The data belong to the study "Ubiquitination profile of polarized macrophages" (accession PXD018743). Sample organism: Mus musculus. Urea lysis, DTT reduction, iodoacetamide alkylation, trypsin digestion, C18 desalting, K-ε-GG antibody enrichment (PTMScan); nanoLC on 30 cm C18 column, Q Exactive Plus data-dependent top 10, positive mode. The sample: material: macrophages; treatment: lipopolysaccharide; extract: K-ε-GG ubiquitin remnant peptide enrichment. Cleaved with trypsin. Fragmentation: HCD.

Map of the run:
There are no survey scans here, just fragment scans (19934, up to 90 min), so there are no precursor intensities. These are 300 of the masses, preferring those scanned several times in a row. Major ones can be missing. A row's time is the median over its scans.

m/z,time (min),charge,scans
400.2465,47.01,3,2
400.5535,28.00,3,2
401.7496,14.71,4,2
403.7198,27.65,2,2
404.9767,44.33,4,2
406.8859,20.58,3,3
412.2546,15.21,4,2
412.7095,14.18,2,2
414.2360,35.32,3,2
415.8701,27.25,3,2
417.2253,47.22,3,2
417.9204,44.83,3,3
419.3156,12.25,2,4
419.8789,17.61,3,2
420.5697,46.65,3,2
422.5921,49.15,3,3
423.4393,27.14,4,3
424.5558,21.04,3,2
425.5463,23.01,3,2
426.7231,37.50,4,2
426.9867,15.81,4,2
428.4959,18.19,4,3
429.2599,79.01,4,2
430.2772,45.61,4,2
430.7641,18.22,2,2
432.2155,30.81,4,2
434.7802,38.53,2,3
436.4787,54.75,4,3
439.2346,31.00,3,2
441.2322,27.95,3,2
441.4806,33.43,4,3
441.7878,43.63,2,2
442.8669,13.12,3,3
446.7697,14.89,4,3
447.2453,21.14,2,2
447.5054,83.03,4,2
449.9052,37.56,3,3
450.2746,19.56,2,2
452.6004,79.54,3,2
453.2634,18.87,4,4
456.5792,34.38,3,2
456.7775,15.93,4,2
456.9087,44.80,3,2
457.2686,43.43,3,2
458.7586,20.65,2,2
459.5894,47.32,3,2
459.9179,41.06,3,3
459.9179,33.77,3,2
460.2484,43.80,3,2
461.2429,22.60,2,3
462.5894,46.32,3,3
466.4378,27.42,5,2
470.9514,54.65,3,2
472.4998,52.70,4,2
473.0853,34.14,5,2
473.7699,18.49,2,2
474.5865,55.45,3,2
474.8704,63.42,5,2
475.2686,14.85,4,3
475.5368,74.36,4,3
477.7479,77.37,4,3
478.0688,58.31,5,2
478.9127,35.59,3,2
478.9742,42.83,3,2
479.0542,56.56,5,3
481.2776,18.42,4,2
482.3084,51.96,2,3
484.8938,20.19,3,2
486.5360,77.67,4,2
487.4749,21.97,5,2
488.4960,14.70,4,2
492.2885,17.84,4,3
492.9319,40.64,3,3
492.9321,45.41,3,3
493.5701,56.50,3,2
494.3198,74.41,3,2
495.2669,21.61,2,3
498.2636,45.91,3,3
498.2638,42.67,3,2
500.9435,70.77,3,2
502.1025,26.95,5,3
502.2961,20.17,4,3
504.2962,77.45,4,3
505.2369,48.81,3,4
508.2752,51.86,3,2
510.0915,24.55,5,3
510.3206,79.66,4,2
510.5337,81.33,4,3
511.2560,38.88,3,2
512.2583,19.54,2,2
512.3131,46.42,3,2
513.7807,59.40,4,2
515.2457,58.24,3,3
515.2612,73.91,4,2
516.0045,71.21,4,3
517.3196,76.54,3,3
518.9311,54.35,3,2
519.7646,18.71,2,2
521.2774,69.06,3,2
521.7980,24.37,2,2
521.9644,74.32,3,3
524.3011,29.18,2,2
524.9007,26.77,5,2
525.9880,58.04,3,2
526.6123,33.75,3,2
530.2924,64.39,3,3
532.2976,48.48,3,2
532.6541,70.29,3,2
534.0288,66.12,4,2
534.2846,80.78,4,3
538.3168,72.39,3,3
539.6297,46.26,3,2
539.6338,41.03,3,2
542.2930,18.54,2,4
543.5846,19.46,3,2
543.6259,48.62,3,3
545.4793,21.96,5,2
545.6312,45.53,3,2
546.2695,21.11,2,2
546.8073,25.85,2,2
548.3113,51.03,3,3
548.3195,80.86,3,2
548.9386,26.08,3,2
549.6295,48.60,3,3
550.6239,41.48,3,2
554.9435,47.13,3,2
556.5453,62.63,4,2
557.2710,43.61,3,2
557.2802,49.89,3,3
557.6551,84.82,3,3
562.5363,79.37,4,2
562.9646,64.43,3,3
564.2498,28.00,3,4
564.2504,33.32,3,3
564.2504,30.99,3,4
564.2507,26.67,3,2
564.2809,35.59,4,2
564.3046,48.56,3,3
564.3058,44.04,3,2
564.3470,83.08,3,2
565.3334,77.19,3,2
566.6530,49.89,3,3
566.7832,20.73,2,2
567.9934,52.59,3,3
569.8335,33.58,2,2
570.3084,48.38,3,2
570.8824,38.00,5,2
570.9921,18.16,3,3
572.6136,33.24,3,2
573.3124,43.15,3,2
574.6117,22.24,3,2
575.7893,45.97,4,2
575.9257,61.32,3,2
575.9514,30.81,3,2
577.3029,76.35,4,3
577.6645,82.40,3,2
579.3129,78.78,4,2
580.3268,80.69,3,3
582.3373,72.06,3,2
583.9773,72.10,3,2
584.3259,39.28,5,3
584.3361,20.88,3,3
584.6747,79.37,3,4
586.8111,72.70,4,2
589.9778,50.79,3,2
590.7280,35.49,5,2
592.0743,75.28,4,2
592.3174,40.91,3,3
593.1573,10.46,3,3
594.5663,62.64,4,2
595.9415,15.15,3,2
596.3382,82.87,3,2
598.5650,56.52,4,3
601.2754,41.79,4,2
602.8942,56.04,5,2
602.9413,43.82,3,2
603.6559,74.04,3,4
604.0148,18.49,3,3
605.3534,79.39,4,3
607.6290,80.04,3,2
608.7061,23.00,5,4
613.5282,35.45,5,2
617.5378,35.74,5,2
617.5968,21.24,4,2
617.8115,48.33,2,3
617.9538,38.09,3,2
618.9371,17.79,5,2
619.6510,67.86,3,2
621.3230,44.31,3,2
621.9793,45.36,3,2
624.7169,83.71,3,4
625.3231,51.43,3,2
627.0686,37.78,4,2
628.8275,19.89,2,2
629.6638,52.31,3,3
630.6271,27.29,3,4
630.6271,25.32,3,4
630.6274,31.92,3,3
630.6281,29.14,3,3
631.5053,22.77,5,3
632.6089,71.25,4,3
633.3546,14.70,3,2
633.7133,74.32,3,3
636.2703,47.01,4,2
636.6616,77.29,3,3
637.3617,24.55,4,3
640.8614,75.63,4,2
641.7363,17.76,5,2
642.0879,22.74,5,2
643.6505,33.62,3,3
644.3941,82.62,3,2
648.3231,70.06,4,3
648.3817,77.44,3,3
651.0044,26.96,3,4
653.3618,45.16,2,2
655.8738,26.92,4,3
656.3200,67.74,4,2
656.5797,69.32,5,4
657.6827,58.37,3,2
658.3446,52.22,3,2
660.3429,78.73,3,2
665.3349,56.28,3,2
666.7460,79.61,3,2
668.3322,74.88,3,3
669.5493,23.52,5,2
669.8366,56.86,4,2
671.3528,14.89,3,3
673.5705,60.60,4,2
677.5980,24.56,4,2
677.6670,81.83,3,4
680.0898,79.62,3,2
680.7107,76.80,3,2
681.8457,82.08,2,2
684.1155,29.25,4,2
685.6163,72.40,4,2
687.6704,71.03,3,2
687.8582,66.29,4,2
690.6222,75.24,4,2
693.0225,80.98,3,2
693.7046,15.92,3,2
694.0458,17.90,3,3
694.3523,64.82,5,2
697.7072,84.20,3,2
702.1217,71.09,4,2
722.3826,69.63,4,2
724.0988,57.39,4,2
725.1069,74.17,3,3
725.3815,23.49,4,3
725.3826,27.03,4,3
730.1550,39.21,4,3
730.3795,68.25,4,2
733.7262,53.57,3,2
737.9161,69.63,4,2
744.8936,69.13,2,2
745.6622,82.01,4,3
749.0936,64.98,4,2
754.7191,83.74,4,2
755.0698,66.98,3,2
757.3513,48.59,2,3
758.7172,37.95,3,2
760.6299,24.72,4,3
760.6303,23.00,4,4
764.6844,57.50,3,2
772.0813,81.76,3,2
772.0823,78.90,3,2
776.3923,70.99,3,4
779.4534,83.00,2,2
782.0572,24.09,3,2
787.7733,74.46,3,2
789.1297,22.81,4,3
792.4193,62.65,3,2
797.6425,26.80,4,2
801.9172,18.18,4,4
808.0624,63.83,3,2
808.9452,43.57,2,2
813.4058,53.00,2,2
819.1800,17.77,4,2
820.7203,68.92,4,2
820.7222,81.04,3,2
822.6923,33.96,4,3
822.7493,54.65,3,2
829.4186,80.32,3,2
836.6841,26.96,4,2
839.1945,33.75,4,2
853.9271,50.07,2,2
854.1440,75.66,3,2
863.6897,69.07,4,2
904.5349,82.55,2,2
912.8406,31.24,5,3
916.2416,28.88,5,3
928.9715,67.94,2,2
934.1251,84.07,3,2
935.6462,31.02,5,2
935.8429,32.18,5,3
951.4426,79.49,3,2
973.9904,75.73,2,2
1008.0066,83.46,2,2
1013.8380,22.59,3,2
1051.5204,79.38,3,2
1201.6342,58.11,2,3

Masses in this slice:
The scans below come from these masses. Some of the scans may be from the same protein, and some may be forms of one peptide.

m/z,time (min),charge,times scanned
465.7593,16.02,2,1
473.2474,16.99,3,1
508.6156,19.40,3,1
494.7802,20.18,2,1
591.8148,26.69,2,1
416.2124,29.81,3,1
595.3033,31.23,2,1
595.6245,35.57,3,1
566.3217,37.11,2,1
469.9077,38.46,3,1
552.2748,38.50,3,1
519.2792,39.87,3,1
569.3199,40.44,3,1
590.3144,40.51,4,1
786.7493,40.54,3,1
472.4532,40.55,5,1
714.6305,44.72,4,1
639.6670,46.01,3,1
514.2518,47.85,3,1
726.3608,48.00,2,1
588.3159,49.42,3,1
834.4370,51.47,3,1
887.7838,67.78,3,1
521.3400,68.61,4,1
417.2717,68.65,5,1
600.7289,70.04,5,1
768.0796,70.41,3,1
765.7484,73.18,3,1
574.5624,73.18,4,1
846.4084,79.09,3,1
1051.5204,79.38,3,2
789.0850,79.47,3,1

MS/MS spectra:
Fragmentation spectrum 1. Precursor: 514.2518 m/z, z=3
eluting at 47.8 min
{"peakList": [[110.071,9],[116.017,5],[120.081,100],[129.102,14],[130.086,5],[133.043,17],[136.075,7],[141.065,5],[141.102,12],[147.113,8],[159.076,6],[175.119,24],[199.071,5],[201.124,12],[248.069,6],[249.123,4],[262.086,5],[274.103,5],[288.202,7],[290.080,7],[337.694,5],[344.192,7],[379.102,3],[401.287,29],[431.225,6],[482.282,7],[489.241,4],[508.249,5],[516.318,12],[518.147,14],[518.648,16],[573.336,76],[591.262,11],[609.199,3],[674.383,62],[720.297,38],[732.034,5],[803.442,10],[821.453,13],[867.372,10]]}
Peptide call: K[+114.0429]TSC[+57.0215]EFTGDILR, probability 99%
From: V-type proton ATPase subunit B, brain isoform (Atp6v1b2, P62814)
Matched peaks:
imm(F)	120.08
imm(C(cam))	133.04
internal TG-18	141.07
internal TG	159.08
y1	175.12
internal SC[+57.0215]	248.07
internal FT	249.12
internal C[+57.0215]E-28	262.09
internal TGD	274.10
y2	288.20
internal C[+57.0215]E	290.08
y6^2	337.69
b2	344.19
y3	401.29
b3	431.23
precursor-18^3	508.25
y4	516.32
y5	573.34
b4	591.26
y6	674.38
b5	720.30
y7-18	803.44
y7	821.45
b6	867.37

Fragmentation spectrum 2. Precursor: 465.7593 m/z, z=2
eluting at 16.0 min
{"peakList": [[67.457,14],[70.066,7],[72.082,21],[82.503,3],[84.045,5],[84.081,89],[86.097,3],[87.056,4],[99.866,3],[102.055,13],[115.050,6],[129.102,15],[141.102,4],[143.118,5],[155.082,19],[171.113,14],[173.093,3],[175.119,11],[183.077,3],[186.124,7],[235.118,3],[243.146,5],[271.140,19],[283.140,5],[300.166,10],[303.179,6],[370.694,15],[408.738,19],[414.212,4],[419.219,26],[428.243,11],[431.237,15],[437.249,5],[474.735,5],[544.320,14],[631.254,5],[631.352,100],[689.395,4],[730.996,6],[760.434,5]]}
Peptide call: GK[+114.0429]SIQQR, probability 50%; alternatively GK[+114.0429]SLQQR, probability 50%
Mass alone cannot separate the I and L versions.
From: NF-kappa-B inhibitor zeta (Nfkbiz, Q9EST8) (or a close relative)
Matched peaks (top candidate):
imm(Q-17)	84.05
imm(L/I)	86.10
y1	175.12
b2-17	283.14
b2	300.17
y2	303.18
y3-17	414.21
y6-18^2	428.24
y3	431.24
y6^2	437.25
y4	544.32
y5	631.35

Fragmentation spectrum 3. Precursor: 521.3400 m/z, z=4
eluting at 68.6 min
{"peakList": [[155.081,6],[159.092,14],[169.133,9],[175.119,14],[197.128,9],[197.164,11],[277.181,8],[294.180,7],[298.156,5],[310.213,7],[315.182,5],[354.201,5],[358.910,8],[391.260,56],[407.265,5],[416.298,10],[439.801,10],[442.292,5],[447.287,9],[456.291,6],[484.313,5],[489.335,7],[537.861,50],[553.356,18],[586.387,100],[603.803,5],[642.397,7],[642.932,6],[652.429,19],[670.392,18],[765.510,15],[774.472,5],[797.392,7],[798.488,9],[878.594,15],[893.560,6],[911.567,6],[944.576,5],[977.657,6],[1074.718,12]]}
Peptide call: KIEIWKLPPVLLVHLKR, probability 99%
From: Ubiquitin carboxyl-terminal hydrolase 8 (Usp8, Q80U87)
Matched peaks:
imm(W)	159.09
internal PV-28	169.13
y1	175.12
internal PV	197.13
y4^2	277.18
internal PPV	294.18
internal PVL	310.21
internal WK	315.18
b3-17	354.20
y9^3	358.91
y10^3	391.26
internal LPPV	407.27
y3	416.30
y7^2	439.80
b7-18^2	447.29
b7^2	456.29
b4	484.31
y8^2	489.34
y9^2	537.86
y4	553.36
y10^2	586.39
a5	642.40
y11^2	642.93
y5	652.43
b5	670.39
y6	765.51
b6	798.49
y7	878.59
b7-18	893.56
b7	911.57
y8	977.66
y9	1074.72

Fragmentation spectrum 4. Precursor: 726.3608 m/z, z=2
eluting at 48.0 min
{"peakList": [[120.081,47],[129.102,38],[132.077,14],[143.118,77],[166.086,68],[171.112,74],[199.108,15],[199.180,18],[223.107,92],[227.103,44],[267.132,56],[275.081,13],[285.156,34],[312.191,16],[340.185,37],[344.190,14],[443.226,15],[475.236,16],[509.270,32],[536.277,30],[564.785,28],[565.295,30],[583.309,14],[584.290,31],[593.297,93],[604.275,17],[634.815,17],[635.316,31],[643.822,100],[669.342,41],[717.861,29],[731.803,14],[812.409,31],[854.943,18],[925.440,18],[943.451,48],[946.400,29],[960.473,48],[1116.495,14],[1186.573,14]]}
Peptide call: unidentified

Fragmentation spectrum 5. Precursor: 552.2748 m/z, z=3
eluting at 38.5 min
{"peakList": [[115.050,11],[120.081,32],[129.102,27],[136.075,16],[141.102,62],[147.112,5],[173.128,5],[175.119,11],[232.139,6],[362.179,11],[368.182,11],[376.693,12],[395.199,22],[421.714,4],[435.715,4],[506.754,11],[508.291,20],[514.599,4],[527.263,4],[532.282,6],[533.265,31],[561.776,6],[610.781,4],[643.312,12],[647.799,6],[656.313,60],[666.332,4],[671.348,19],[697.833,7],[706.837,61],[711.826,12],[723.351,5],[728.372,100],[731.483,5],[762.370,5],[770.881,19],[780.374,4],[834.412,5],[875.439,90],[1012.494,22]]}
Peptide call: K[+114.0429]TGNQHFGYLYGR, probability 99%
From: Nuclear protein localization protein 4 homolog (Nploc4, P60670)
Matched peaks:
imm(F)	120.08
imm(Y)	136.08
y1	175.12
y2	232.14
y3	395.20
y8^2	506.75
y4	508.29
b5	643.31
y11-17^2	647.80
y11^2	656.31
y5	671.35
y12-18^2	697.83
y12^2	706.84
y6	728.37
b6-18	762.37
b6	780.37
y7	875.44
y8	1012.49

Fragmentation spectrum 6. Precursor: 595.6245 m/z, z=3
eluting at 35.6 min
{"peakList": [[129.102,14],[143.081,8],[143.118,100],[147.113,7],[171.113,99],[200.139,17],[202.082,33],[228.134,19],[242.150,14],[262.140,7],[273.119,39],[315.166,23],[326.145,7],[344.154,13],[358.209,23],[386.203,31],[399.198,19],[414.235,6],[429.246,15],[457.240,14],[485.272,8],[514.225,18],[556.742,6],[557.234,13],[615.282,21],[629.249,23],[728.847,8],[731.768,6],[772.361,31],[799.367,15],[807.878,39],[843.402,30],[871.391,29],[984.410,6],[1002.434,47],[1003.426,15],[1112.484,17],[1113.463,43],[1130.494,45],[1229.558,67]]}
Peptide call: VAASNIVQMK[+114.0429]DDHDK, probability 99%
From: Proteasome subunit beta type-2 (Psmb2, Q9R1P3)
Matched peaks:
y1-18	129.10
internal AA	143.08
a2	143.12
y1	147.11
b2	171.11
internal NI-28	200.14
internal SN	202.08
internal NI	228.13
b3	242.15
y2	262.14
internal ASN	273.12
internal SNI	315.17
internal AASN	344.15
internal ASNI	386.20
y3	399.20
internal SNIV	414.24
y4	514.23
y8-18^2	556.74
y8-17^2	557.23
y9^2	615.28
y5	629.25
y11^2	728.85
y12^2	772.36
y13-17^2	799.37
y13^2	807.88
y14^2	843.40
y6	871.39
y7-18	984.41
y7	1002.43
y8-18	1112.48
y8-17	1113.46
y8	1130.49
y9	1229.56

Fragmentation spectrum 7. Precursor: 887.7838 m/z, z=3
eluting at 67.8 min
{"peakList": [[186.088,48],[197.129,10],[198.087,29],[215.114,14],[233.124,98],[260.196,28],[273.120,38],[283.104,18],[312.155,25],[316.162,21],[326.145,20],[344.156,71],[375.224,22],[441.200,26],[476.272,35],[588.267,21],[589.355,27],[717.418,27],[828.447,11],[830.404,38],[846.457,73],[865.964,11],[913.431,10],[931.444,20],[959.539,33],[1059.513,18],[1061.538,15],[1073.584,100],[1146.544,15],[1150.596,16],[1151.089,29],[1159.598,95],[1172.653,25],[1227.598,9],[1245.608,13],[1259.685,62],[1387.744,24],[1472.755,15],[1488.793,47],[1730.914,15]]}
Peptide call: ASGQPVDEFK[+114.0429]TQSVNIEQLTDLK, probability 99%
From: NF-kappa-B inhibitor zeta (Nfkbiz, Q9EST8)
Matched peaks:
internal GQ	186.09
internal PV	197.13
b3-18	198.09
y2	260.20
internal SGQ	273.12
internal PVD	312.16
a4	316.16
b4-18	326.15
b4	344.16
y3	375.22
internal PVDE	441.20
y4	476.27
internal PVDEF	588.27
y5	589.36
y6	717.42
y7-18	828.45
internal PVDEFK[+114.0429]	830.40
y7	846.46
y14^2	865.96
y8	959.54
y17^2	1061.54
y9	1073.58
y19-18^2	1150.60
y19-17^2	1151.09
y19^2	1159.60
y10	1172.65
y11	1259.69
y12	1387.74
y13	1488.79
y14	1730.91

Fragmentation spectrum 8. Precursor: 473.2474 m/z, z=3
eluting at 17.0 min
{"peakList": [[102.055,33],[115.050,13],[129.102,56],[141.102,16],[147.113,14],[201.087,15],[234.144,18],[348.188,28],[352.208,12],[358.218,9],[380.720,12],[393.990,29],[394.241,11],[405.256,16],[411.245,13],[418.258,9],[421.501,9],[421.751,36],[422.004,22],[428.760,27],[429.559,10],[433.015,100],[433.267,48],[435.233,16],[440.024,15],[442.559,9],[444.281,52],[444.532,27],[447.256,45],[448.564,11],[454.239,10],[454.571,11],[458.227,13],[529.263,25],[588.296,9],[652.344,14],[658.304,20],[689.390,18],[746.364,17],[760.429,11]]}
Peptide call: KAEEAEAK[+114.0429]VNSK, probability 99%
From: Ubiquitin-associated protein 1 (Ubap1, Q8BH48)
Matched peaks:
imm(E)	102.06
y1-18	129.10
y1	147.11
y2	234.14
y3	348.19
y6^2	380.72
y4	447.26
b4	458.23
b5	529.26
b6	658.30
y5	689.39
y6	760.43

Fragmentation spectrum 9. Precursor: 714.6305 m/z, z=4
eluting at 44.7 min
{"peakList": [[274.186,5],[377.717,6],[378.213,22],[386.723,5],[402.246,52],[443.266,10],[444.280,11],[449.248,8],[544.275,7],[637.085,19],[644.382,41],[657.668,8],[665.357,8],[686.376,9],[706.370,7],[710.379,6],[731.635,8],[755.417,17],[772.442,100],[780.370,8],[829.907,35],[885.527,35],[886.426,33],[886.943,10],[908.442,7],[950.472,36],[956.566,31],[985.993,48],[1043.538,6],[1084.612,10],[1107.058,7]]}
Peptide call: TPLHVC[+57.0215]AEK[+114.0429]GHSQVLQAIQK[+114.0429]GAVR, probability 40%; alternatively none of these, probability 60%
From: NF-kappa-B inhibitor zeta (Nfkbiz, Q9EST8), if the peptide is right
Matched peaks:
y2	274.19
y6-17^2	378.21
y6^2	386.72
y4	402.25
y7^2	443.27
b4	449.25
y5	644.38
b17^3	657.67
precursor-17^4	710.38
y6-17	755.42
y6	772.44
b13^2	780.37
b14^2	829.91
y7	885.53
b8	908.44
b16^2	950.47
y8	956.57
b17^2	985.99
y9	1084.61

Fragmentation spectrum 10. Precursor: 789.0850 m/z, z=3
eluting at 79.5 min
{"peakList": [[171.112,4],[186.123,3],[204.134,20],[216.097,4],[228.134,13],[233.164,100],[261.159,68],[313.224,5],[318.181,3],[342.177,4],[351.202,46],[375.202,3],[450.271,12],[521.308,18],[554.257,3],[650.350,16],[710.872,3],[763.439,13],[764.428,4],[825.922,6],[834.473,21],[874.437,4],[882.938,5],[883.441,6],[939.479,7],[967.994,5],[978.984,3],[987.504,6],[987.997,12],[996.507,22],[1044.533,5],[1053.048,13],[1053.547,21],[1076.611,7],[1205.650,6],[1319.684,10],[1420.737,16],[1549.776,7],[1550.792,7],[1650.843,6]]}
Peptide call: LFIGGLNTETNEK[+114.0429]ALEAVFGK, probability 99%
From: RNA binding motif protein, X-linked-like-1 (Rbmxl1, Q91VM5) (or a close relative)
Matched peaks:
internal IG	171.11
y2-18	186.12
y2	204.13
internal NT	216.10
internal LN	228.13
a2	233.16
b2	261.16
internal FIG	318.18
internal GGLN	342.18
y3	351.20
internal FIGG	375.20
y4	450.27
y5	521.31
y6	650.35
y12^2	710.87
y7	763.44
y14^2	825.92
y8	834.47
y15-17^2	874.44
y15^2	882.94
y15^2 13C	883.44
y16^2	939.48
y17^2	967.99
y18-18^2	987.50
y18-17^2	988.00
y18^2	996.51
y19-17^2	1044.53
y19^2	1053.05
y19^2 13C	1053.55
y9	1076.61
y10	1205.65
y11	1319.68
y12	1420.74
y13	1549.78
y13 13C	1550.79
y14	1650.84

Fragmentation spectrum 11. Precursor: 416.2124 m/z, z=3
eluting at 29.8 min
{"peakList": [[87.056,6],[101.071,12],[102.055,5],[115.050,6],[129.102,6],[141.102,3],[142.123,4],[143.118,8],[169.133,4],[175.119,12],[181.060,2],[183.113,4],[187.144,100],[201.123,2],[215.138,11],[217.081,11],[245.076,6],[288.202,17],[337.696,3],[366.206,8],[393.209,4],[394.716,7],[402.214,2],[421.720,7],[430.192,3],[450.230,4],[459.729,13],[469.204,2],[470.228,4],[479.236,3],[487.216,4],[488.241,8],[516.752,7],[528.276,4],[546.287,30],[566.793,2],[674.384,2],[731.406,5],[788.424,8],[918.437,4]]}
Peptide call: TIDEK[+114.0429]EELR, probability 98%
From: Ubiquitin-associated protein 1 (Ubap1, Q8BH48)
Matched peaks:
imm(E)	102.06
y1	175.12
a2	187.14
b2	215.14
internal DE-28	217.08
internal DE	245.08
y2	288.20
y5^2	394.72
y6-18^2	450.23
internal DEK[+114.0429]-18	469.20
internal DEK[+114.0429]	487.22
y7^2	516.75
y4-18	528.28
y4	546.29
y5	788.42

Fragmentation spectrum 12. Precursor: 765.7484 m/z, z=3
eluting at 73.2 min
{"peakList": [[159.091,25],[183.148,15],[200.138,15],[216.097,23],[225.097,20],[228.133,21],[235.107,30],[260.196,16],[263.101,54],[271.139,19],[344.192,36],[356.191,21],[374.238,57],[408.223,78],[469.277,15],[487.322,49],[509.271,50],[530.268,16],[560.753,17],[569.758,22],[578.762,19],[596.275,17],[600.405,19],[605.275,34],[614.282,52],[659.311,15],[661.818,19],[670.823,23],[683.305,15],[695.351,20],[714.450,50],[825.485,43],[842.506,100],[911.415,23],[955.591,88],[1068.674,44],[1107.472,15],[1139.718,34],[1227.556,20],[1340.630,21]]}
Peptide call: HSESK[+114.0429]LDSSAALLQNIINIK, probability 99%
From: NF-kappa-B inhibitor zeta (Nfkbiz, Q9EST8)
Matched peaks:
internal NI-28	200.14
b2	225.10
internal NI	228.13
y2	260.20
internal LQN	356.19
y3	374.24
internal LLQN	469.28
y4	487.32
b10-18^2	569.76
b10^2	578.76
y5	600.41
b11-18^2	605.28
b11^2	614.28
b12-18^2	661.82
b12^2	670.82
b5	683.31
y6	714.45
y7-17	825.49
y7	842.51
b7	911.42
y8	955.59
y9	1068.67
y10	1139.72
b11	1227.56
b12	1340.63

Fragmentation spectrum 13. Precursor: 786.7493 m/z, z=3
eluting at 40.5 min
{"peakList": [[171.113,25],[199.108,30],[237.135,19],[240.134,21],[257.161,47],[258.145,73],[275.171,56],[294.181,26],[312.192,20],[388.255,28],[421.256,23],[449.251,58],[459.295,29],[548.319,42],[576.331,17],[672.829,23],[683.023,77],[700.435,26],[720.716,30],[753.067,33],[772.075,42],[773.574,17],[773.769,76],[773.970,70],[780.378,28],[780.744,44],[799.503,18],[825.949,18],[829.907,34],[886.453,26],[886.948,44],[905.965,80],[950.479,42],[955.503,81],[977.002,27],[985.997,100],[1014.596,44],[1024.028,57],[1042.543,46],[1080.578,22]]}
Peptide call: TPLHVC[+57.0215]AEK[+114.0429]GHSQVLQAIQK, probability 99%
From: NF-kappa-B inhibitor zeta (Nfkbiz, Q9EST8)
Matched peaks:
a2	171.11
b2	199.11
internal HV	237.14
y2-18	257.16
y2-17	258.15
y2	275.17
y5^2	294.18
b3	312.19
y3	388.26
a4	421.26
b4	449.25
y4	459.30
b5	548.32
y10^2	576.33
b11^2	672.83
y17^3	683.02
y6	700.44
y18^3	720.72
y19^3	753.07
b13^2	780.38
precursor-18^3	780.74
y7	799.50
y14^2	825.95
b14^2	829.91
b15^2	886.45
b15^2 13C	886.95
y15^2	905.97
b16^2	950.48
y16^2	955.50
b17-18^2	977.00
b17^2	986.00
y9	1014.60
y17^2	1024.03
b18^2	1042.54
y18^2	1080.58

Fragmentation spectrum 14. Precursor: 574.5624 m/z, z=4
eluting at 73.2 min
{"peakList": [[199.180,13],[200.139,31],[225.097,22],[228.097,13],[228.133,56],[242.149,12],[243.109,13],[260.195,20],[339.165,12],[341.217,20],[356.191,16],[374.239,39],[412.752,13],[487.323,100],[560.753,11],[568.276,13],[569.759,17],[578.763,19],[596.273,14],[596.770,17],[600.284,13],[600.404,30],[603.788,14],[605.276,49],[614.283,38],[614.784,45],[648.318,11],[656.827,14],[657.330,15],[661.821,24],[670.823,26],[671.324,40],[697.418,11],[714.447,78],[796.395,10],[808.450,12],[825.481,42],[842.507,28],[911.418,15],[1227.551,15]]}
Same neutral mass as scan 12, at another charge and at about the same time. Recurring here: scan 12's b11^2, b12^2, y2, y3, y4, y5, y6 and y7.
Peptide call: HSESK[+114.0429]LDSSAALLQNIINIK, probability 99%
From: NF-kappa-B inhibitor zeta (Nfkbiz, Q9EST8)
Matched peaks:
internal NI-28	200.14
b2	225.10
internal NI	228.13
internal LQ	242.15
internal QN	243.11
y2	260.20
internal NII	341.22
internal LQN	356.19
y3	374.24
y4	487.32
b10-18^2	569.76
b10^2	578.76
y5	600.40
b11-18^2	605.28
b11^2	614.28
b11^2 13C	614.78
b12-18^2	661.82
b12^2	670.82
b12^2 13C	671.32
y6-17	697.42
y6	714.45
b6	796.40
y7-17	825.48
y7	842.51
b7	911.42
b11	1227.55

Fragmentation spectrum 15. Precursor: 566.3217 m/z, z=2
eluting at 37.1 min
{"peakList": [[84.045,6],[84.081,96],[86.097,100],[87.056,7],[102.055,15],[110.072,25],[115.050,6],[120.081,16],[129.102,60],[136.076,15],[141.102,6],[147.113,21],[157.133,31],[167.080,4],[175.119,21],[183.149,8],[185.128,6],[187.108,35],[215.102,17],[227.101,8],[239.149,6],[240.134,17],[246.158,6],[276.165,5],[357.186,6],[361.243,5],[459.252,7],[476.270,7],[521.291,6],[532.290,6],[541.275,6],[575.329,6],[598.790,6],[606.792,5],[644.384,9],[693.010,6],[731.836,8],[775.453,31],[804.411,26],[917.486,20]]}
Peptide call: NK[+114.0429]SLVDTIK, probability 85%; alternatively none of these, probability 15%
From: NF-kappa-B inhibitor zeta (Nfkbiz, Q9EST8)
Matched peaks:
imm(K-17)	84.08
imm(L/I)	86.10
a1	87.06
y1-18	129.10
y1	147.11
b2	357.19
y3	361.24
y4	476.27
y7	775.45

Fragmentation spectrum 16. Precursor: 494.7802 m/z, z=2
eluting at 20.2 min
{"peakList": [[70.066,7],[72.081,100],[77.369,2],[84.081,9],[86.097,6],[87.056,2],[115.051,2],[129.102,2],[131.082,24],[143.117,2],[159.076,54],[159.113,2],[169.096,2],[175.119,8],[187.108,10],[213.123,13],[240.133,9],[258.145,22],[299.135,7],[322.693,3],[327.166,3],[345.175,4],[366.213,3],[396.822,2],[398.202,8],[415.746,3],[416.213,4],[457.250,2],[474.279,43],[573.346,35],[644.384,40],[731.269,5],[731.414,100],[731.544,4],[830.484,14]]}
Peptide call: SAVSAVGK[+114.0429]R, probability 99%
From: NF-kappa-B inhibitor zeta (Nfkbiz, Q9EST8)
Matched peaks:
imm(V)	72.08
a2	131.08
b2	159.08
internal VS-28	159.11
internal VS-18	169.10
y1	175.12
internal VS	187.11
b3-18	240.13
b3	258.15
y5^2	322.69
b4-18	327.17
b4	345.18
y6^2	366.21
b5-18	398.20
y7^2	415.75
b5	416.21
y3-17	457.25
y3	474.28
y4	573.35
y5	644.38
y6	731.41
y7	830.48

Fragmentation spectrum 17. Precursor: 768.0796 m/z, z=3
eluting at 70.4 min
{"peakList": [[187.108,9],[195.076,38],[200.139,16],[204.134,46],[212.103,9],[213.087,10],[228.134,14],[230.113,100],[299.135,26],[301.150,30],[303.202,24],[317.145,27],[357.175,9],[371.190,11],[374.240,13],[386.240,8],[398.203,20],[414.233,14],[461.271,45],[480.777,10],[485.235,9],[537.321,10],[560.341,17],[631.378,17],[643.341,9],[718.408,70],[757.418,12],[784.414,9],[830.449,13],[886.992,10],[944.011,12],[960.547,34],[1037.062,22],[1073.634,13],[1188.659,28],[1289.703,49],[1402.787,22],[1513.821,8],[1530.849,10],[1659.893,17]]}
Peptide call: TQSVNIEQLTDLK[+114.0429]SAVSAVGK, probability 99%
From: NF-kappa-B inhibitor zeta (Nfkbiz, Q9EST8)
Matched peaks:
y2-17	187.11
internal NI-28	200.14
y2	204.13
b2-18	212.10
b2-17	213.09
internal NI	228.13
b2	230.11
b3-18	299.14
internal SVN	301.15
y3	303.20
b3	317.15
internal NIE	357.18
internal IEQ	371.19
y4	374.24
b4-18	398.20
internal SVNI	414.23
y5	461.27
y9^2	480.78
internal NIEQ	485.24
y10^2	537.32
y6	560.34
y7	631.38
b6	643.34
y8	718.41
y14-17^2	757.42
y15^2	830.45
y16^2	886.99
y17^2	944.01
y9	960.55
y19^2	1037.06
y10	1073.63
y11	1188.66
y12	1289.70
y13	1402.79
y14-17	1513.82
y14	1530.85
y15	1659.89

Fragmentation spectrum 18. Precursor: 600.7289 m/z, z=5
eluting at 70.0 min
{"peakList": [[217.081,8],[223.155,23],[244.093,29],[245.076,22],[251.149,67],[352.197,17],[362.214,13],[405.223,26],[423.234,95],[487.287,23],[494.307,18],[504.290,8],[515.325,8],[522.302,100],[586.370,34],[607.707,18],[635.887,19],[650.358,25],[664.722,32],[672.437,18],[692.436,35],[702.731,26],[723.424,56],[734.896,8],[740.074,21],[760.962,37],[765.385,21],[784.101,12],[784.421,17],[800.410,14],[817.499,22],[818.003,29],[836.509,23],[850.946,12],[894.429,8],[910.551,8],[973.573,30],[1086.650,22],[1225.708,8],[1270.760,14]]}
Peptide call: HLTAVQDENGDSVLHLAIIHLHAQLVR, probability 99%
From: Nuclear factor NF-kappa-B p105 subunit (Nfkb1, P25799)
Matched peaks:
internal DE-28	217.08
a2	223.16
internal QD	244.09
internal DE	245.08
b2	251.15
b3	352.20
y6^2	362.21
b4-18	405.22
b4	423.23
y8^2	487.29
a5	494.31
b5-18	504.29
y4	515.33
b5	522.30
y5	586.37
y11^2	635.89
b6	650.36
y18^3	664.72
y12^2	692.44
y19^3	702.73
y6	723.42
y13^2	760.96
b7	765.39
y21^3	784.10
y14^2	817.50
y14^2 13C	818.00
y7	836.51
b8	894.43
y16^2	910.55
y8	973.57
y9	1086.65
y11	1270.76

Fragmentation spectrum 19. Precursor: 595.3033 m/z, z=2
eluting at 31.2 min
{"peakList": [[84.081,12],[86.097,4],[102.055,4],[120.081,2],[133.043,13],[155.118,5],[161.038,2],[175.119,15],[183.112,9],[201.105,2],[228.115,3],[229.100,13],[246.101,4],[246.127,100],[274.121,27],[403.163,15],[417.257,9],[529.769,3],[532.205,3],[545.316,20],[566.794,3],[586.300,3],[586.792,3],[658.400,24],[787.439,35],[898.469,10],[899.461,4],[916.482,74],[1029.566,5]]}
Peptide call: C[+57.0215]LEELQK[+114.0429]R, probability 99%
From: Proteasome subunit beta type-2 (Psmb2, Q9R1P3)
Matched peaks:
imm(L/I)	86.10
imm(E)	102.06
a1	133.04
y1	175.12
a2	246.13
b2	274.12
b3	403.16
y2	417.26
b4	532.21
y3	545.32
precursor-18^2	586.30
precursor-17^2	586.79
y4	658.40
y5	787.44
y6-18	898.47
y6-17	899.46
y6	916.48
y7	1029.57

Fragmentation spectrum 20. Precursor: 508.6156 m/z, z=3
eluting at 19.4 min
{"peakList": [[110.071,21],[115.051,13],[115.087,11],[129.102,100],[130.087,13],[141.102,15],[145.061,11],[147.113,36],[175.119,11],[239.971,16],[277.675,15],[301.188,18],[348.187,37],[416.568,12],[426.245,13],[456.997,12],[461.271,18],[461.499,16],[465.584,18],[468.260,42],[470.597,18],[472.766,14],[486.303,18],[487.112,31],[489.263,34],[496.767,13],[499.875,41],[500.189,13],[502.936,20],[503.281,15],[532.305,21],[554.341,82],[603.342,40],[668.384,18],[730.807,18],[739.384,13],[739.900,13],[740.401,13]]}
Peptide call: KNHLEGK[+114.0429]AAISNK, probability 85%; alternatively none of these, probability 15%
From: Bifunctional phosphoribosylaminoimidazole carboxylase/phosphoribosylaminoimidazole succinocarboxamide synthetase (Paics, Q9DCL9)
Matched peaks:
imm(H)	110.07
y1-18	129.10
y1-17	130.09
y1	147.11
y3	348.19
y4	461.27
b8^2	496.77
precursor-17^3	502.94
y5	532.31
y6	603.34

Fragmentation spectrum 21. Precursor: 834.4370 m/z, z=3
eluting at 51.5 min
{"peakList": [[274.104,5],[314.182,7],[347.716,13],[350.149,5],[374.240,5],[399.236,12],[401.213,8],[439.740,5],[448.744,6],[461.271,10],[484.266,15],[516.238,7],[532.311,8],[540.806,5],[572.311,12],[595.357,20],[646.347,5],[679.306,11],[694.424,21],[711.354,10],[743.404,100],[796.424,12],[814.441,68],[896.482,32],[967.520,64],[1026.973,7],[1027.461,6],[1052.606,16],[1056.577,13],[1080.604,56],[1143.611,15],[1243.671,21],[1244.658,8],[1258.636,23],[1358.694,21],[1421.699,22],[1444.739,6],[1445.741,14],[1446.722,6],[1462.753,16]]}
Peptide call: RLEPVVSDAIYDSK[+114.0429]APNASNLK, probability 99%
From: Nuclear factor NF-kappa-B p105 subunit (Nfkb1, P25799)
Matched peaks:
internal SDA	274.10
internal K[+114.0429]A	314.18
b6^2	347.72
y3	374.24
b3	399.24
internal SK[+114.0429]A	401.21
b8-18^2	439.74
b8^2	448.74
y4	461.27
b9^2	484.27
internal DSK[+114.0429]A	516.24
y5	532.31
b10^2	540.81
y10^2	572.31
b5	595.36
y6	646.35
b6	694.42
y12^2	711.35
y7	743.40
y8-18	796.42
y8	814.44
b8	896.48
b9	967.52
a10	1052.61
y9	1056.58
b10	1080.60
y10	1143.61
b11	1243.67
y11	1258.64
b12	1358.69
y12	1421.70

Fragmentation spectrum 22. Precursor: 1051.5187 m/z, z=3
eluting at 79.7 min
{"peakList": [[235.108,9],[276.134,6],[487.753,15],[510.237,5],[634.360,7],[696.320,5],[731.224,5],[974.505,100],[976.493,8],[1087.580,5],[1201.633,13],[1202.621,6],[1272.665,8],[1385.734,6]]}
Peptide call: SFFQWQVEQEESK[+114.0429]LANIPQDQFLAR, probability 90%
From: NF-kappa-B inhibitor zeta (Nfkbiz, Q9EST8)
Matched peaks:
b2	235.11
internal FQ	276.13
y8^2	487.75
b4	510.24
y5	634.36
b5	696.32
y8	974.51
y9	1087.58
y10	1201.63
y11	1272.67
y12	1385.73

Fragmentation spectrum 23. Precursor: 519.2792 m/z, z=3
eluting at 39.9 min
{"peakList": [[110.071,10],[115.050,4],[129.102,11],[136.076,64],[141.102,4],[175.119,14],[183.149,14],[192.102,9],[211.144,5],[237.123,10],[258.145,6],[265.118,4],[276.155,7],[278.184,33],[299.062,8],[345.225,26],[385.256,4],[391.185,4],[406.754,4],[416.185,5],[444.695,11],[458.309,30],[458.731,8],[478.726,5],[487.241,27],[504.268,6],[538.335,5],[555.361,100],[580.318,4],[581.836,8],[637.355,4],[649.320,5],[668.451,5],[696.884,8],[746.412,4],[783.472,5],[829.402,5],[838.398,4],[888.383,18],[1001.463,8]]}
Peptide call: YTEHK[+114.0429]DIPLGIR, probability 99%
From: Nuclear protein localization protein 4 homolog (Nploc4, P60670)
Matched peaks:
imm(H)	110.07
imm(Y)	136.08
y1	175.12
internal IP-28	183.15
internal IP	211.14
a2	237.12
b2	265.12
y5^2	278.18
y3	345.23
b6^2	444.70
y4	458.31
y5-17	538.34
y5	555.36
y9^2	581.84
y10-18^2	637.36
y6	668.45
y11^2	696.88
y7	783.47
b6	888.38
b7	1001.46

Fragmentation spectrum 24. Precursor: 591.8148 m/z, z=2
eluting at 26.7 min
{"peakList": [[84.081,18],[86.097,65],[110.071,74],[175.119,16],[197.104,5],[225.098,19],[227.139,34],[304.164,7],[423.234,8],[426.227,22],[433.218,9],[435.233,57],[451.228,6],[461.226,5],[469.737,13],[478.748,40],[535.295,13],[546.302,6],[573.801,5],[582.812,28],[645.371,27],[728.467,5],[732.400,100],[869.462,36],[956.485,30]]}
Peptide call: [+42.0106]-ALSHSVK[+114.0429]ER, probability 99%
From: U7 snRNA-associated Sm-like protein LSm10 (Lsm10, Q8QZX5)
Matched peaks:
imm(L/I)	86.10
imm(H)	110.07
y1	175.12
internal SH-28	197.10
internal SH	225.10
b2	227.14
y2	304.16
a4	423.23
y6-18^2	426.23
b4-18	433.22
y6^2	435.23
b4	451.23
y7-18^2	469.74
y7^2	478.75
y8^2	535.30
y3	546.30
precursor-18^2	582.81
y4	645.37
y5	732.40
y6	869.46
y7	956.49

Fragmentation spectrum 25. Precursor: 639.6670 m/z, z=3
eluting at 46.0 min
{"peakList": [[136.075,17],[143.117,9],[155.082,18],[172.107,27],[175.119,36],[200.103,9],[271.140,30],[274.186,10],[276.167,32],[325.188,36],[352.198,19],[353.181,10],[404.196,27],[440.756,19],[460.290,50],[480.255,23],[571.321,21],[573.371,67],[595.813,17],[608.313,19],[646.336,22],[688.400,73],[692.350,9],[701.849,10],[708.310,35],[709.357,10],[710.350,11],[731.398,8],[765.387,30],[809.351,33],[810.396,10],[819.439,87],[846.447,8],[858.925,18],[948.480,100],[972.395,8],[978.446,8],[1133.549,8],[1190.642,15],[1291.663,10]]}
Peptide call: QAAVQQTK[+114.0429]EMDLSVVR, probability 99%
From: Nuclear factor NF-kappa-B p105 subunit (Nfkb1, P25799)
Matched peaks:
a2	172.11
y1	175.12
b2	200.10
b3	271.14
y2	274.19
b4-18	352.20
b4-17	353.18
y4	460.29
b5-18	480.26
y5	573.37
y9^2	595.81
b6-18	608.31
y10^2	646.34
y6	688.40
y11-17^2	701.85
b7-18	709.36
b7-17	710.35
y12-18^2	765.39
y7	819.44
y8	948.48
y10	1291.66

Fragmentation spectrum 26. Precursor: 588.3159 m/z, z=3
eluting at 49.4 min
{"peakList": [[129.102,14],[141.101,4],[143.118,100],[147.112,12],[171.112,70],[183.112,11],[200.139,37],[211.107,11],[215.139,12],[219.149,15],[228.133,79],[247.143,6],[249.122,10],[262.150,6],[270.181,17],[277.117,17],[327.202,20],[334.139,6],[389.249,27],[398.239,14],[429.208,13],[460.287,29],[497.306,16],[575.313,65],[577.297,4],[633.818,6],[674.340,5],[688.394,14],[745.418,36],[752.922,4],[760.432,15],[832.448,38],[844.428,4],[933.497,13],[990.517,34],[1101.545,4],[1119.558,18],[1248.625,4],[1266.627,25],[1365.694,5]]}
Peptide call: AVVQVFEGTSGIDAK[+114.0429]K, probability 99%
From: V-type proton ATPase subunit B, brain isoform (Atp6v1b2, P62814)
Matched peaks:
y1-18	129.10
a2	143.12
y1	147.11
b2	171.11
internal VQ-28	200.14
internal VF-28	219.15
internal VQ	228.13
internal VF	247.14
internal FE-28	249.12
b3	270.18
internal FE	277.12
internal VVQ	327.20
internal FEG	334.14
y2	389.25
b4	398.24
internal DAK[+114.0429]	429.21
y3	460.29
b5	497.31
y4	575.31
y11^2	633.82
y12-18^2	674.34
y5	688.39
y6	745.42
y7	832.45
y8	933.50
y9	990.52
y10-18	1101.55
y10	1119.56
y11-18	1248.63
y11	1266.63
y12	1365.69

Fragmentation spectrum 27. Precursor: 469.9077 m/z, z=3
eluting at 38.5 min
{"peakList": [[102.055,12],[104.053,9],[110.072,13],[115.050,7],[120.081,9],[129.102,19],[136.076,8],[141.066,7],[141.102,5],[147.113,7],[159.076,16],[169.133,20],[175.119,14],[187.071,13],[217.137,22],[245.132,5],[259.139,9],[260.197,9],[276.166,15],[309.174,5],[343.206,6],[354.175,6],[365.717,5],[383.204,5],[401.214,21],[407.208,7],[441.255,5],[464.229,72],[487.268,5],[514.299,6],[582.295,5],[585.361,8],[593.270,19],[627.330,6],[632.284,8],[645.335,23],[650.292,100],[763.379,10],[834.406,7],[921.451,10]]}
Peptide call: LMK[+114.0429]SAIGEGMTR, probability 99%
From: V-type proton ATPase subunit B, brain isoform (Atp6v1b2, P62814) (or a close relative)
Matched peaks:
imm(E)	102.06
imm(M)	104.05
internal SA-18	141.07
internal SA	159.08
y1	175.12
internal GE	187.07
a2	217.14
b2	245.13
y2-17	259.14
y2	276.17
internal K[+114.0429]SA-18	383.20
internal K[+114.0429]SA	401.21
y3	407.21
y4	464.23
b3	487.27
internal K[+114.0429]SAI	514.30
y10^2	582.30
y5	593.27
b5-18	627.33
y6-18	632.28
b5	645.34
y6	650.29
y7	763.38
y8	834.41
y9	921.45

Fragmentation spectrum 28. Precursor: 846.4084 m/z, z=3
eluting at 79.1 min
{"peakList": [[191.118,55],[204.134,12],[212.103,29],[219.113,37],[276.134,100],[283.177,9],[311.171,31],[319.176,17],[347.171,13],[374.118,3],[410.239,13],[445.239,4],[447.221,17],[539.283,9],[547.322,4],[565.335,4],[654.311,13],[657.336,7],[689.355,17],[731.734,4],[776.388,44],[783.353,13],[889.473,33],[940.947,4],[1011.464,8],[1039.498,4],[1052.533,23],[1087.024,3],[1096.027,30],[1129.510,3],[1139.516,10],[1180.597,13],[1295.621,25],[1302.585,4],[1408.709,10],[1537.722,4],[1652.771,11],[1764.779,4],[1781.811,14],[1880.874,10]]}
Peptide call: AFGAPNVVEDEIDQYLSK[+114.0429]QDGK, probability 99%
From: Nuclear protein localization protein 4 homolog (Nploc4, P60670)
Matched peaks:
a2	191.12
y2	204.13
internal PN	212.10
b2	219.11
b3	276.13
internal PNV	311.17
a4	319.18
b4	347.17
internal EDE	374.12
internal PNVV	410.24
y7^2	445.24
y4	447.22
internal PNVVE	539.28
internal PNVVED	654.31
b7	657.34
y5	689.36
y6	776.39
y7	889.47
y15^2	940.95
y8	1052.53
y18-18^2	1087.02
y18^2	1096.03
b11	1129.51
y9	1180.60
y10	1295.62
y11	1408.71
y13	1652.77
y14-17	1764.78
y14	1781.81
y15	1880.87

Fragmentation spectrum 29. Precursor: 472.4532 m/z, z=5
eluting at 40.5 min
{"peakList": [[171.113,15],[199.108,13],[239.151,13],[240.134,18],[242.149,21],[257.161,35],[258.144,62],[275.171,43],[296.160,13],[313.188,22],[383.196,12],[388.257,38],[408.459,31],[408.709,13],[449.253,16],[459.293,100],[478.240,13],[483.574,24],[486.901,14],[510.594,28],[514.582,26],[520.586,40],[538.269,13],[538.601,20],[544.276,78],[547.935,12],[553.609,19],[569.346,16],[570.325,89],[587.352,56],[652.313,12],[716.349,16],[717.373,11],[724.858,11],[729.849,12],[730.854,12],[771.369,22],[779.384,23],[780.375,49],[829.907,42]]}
Same neutral mass as scan 13, in a different charge state and at about the same time. Shared peaks include that scan's b2, b4, b13^2, b14^2, y2, y3 and y4.
Peptide call: TPLHVC[+57.0215]AEK[+114.0429]GHSQVLQAIQK, probability 99%
From: NF-kappa-B inhibitor zeta (Nfkbiz, Q9EST8)
Matched peaks:
a2	171.11
b2	199.11
internal LQ	242.15
y2-18	257.16
y2-17	258.14
y2	275.17
internal LQA	313.19
y3	388.26
b4	449.25
y4	459.29
b13^3	520.59
b14^3	553.61
y5-17	570.33
y5	587.35
b12^2	716.35
b13-18^2	771.37
b7	779.38
b13^2	780.38
b14^2	829.91

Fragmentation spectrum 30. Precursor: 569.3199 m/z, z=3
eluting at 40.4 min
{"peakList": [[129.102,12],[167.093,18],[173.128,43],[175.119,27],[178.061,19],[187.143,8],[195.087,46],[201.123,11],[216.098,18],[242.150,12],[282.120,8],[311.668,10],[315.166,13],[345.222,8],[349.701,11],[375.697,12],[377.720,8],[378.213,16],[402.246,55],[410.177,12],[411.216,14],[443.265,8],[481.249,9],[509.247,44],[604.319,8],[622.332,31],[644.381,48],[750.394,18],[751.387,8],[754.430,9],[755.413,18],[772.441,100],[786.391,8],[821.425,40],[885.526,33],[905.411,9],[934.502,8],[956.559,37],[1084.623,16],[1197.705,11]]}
Peptide call: GHSQVLQAIQK[+114.0429]GAVR, probability 99%
From: NF-kappa-B inhibitor zeta (Nfkbiz, Q9EST8)
Matched peaks:
a2	167.09
y1	175.12
b2	195.09
internal SQ	216.10
internal LQ	242.15
b3	282.12
b6^2	311.67
internal SQV	315.17
y3	345.22
b7^2	375.70
y6-17^2	378.21
y4	402.25
b4	410.18
b8^2	411.22
y7^2	443.27
a5	481.25
b5	509.25
b6-18	604.32
b6	622.33
y5	644.38
b7	750.39
y6-17	755.41
y6	772.44
b8	821.43
y7	885.53
b9	934.50
y8	956.56
y9	1084.62
y10	1197.71

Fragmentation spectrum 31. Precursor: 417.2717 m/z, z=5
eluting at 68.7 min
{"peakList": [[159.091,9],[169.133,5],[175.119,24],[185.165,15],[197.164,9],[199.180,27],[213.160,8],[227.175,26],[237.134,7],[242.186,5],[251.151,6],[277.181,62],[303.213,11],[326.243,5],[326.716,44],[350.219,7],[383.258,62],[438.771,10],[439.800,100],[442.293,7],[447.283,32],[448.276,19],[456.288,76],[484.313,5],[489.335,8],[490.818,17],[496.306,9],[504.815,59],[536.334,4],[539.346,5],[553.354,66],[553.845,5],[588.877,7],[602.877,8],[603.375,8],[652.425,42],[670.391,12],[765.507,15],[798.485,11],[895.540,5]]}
The same neutral mass as scan 3, in a different charge state and at about the same time. Recurring here: that scan's b7^2, y1, y4, y4^2, y5, y6, y7^2 and y8^2.
Peptide call: KIEIWKLPPVLLVHLKR, probability 99%
From: Ubiquitin carboxyl-terminal hydrolase 8 (Usp8, Q80U87)
Matched peaks:
imm(W)	159.09
y1	175.12
internal VL-28	185.17
internal LL-28	199.18
internal VL	213.16
internal LL	227.18
internal VH	237.13
b2	242.19
internal HL	251.15
y4^2	277.18
y2	303.21
internal VLL	326.24
y5^2	326.72
internal LVH	350.22
y6^2	383.26
y7^2	439.80
b7-18^2	447.28
b7^2	456.29
b4	484.31
y8^2	489.34
b8-17^2	496.31
b8^2	504.82
y4-17	536.33
y4	553.35
b10^2	602.88
b10^2 13C	603.38
y5	652.43
b5	670.39
y6	765.51
b6	798.49

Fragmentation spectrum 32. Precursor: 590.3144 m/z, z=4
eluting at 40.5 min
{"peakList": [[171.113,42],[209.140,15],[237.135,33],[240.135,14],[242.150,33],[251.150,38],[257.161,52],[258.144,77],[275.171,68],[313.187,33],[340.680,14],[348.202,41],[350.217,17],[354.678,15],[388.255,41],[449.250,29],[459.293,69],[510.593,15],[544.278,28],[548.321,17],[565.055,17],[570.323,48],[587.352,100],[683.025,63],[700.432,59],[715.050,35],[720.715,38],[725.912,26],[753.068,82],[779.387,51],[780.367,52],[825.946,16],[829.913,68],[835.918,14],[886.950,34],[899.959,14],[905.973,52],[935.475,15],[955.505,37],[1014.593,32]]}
The same neutral mass as scan 29, at another charge and at about the same time. The peaks in common include scan 29's b4, b7, b13^2, b14^2, y2, y3, y4 and y5.
Peptide call: TPLHVC[+57.0215]AEK[+114.0429]GHSQVLQAIQK, probability 99%
From: NF-kappa-B inhibitor zeta (Nfkbiz, Q9EST8)
Matched peaks:
a2	171.11
internal HV-28	209.14
internal HV	237.14
internal LQ	242.15
internal LH	251.15
y2-18	257.16
y2-17	258.14
y2	275.17
internal LQA	313.19
internal PLH	348.20
internal LHV	350.22
b6^2	354.68
y3	388.26
b4	449.25
y4	459.29
b5	548.32
y19^4	565.06
y5-17	570.32
y5	587.35
y17^3	683.03
y6	700.43
y18^3	720.72
y12^2	725.91
y19^3	753.07
b7	779.39
b13^2	780.37
y14^2	825.95
b14^2	829.91
y15^2	905.97
y16^2	955.51
y9	1014.59

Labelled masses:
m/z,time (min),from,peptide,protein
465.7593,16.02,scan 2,GK[+114.0429]SIQQR (I or L uncertain),Nfkbiz (or a close relative)
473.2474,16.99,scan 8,KAEEAEAK[+114.0429]VNSK,Ubap1
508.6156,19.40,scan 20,KNHLEGK[+114.0429]AAISNK,Paics
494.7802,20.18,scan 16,SAVSAVGK[+114.0429]R,Nfkbiz
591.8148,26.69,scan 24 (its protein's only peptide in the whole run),[+42.0106]-ALSHSVK[+114.0429]ER,Lsm10 (rests on one peptide)
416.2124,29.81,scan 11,TIDEK[+114.0429]EELR,Ubap1
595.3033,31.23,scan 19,C[+57.0215]LEELQK[+114.0429]R,Psmb2
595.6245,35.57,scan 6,VAASNIVQMK[+114.0429]DDHDK,Psmb2
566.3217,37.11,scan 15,NK[+114.0429]SLVDTIK,Nfkbiz
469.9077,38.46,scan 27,LMK[+114.0429]SAIGEGMTR,Atp6v1b2 (or a close relative)
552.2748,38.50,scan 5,K[+114.0429]TGNQHFGYLYGR,Nploc4
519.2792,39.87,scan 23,YTEHK[+114.0429]DIPLGIR,Nploc4
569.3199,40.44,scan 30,GHSQVLQAIQK[+114.0429]GAVR,Nfkbiz
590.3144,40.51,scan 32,TPLHVC[+57.0215]AEK[+114.0429]GHSQVLQAIQK,Nfkbiz
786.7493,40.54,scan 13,TPLHVC[+57.0215]AEK[+114.0429]GHSQVLQAIQK,Nfkbiz
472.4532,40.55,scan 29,TPLHVC[+57.0215]AEK[+114.0429]GHSQVLQAIQK,Nfkbiz
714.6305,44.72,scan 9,TPLHVC[+57.0215]AEK[+114.0429]GHSQVLQAIQK[+114.0429]GAVR (only a guess),"Nfkbiz, if the peptide is right"
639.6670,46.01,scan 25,QAAVQQTK[+114.0429]EMDLSVVR,Nfkb1
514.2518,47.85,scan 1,K[+114.0429]TSC[+57.0215]EFTGDILR,Atp6v1b2
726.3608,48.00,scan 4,not assigned,-
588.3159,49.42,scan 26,AVVQVFEGTSGIDAK[+114.0429]K,Atp6v1b2
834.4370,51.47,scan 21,RLEPVVSDAIYDSK[+114.0429]APNASNLK,Nfkb1
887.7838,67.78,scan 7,ASGQPVDEFK[+114.0429]TQSVNIEQLTDLK,Nfkbiz
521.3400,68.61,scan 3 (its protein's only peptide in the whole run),KIEIWKLPPVLLVHLKR,Usp8 (rests on one peptide)
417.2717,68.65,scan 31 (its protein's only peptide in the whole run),KIEIWKLPPVLLVHLKR,Usp8 (rests on one peptide)
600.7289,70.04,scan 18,HLTAVQDENGDSVLHLAIIHLHAQLVR,Nfkb1
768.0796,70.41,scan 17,TQSVNIEQLTDLK[+114.0429]SAVSAVGK,Nfkbiz
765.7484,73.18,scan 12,HSESK[+114.0429]LDSSAALLQNIINIK,Nfkbiz
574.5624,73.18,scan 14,HSESK[+114.0429]LDSSAALLQNIINIK,Nfkbiz
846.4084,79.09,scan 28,AFGAPNVVEDEIDQYLSK[+114.0429]QDGK,Nploc4
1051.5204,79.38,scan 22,SFFQWQVEQEESK[+114.0429]LANIPQDQFLAR,Nfkbiz
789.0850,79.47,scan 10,LFIGGLNTETNEK[+114.0429]ALEAVFGK,Rbmxl1 (or a close relative)

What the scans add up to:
- Scans 1, 26 and 27: 3 peptides of V-type proton ATPase subunit B, brain isoform (Atp6v1b2, P62814). These scans cover residues 94-120 and 401-412 of its 511 residues. 1 of the peptides could also come from a close relative.
- Scans 2, 7, 12, 13, 14, 15, 16, 17, 22, 29, 30 and 32: 9 peptides of NF-kappa-B inhibitor zeta (Nfkbiz, Q9EST8). These scans cover residues 133-164, 204-223, 426-450, 525-548, 598-606 and 718-724 of its 728 residues. 1 of the peptides could also come from a close relative. Scan 9 may belong here too.
- Scans 5, 23 and 28: 3 peptides of Nuclear protein localization protein 4 homolog (Nploc4, P60670). These scans cover residues 99-120 and 243-267 of its 608 residues.
- Scans 6 and 19: 2 peptides of Proteasome subunit beta type-2 (Psmb2, Q9R1P3). These scans cover residues 20-34 and 163-170 of its 201 residues.
- Scans 8 and 11: 2 peptides of Ubiquitin-associated protein 1 (Ubap1, Q8BH48). These scans cover residues 82-93 and 173-181 of its 502 residues.
- Scans 18, 21 and 25: 3 peptides of Nuclear factor NF-kappa-B p105 subunit (Nfkb1, P25799). These scans cover residues 196-211, 228-249 and 530-556 of its 971 residues.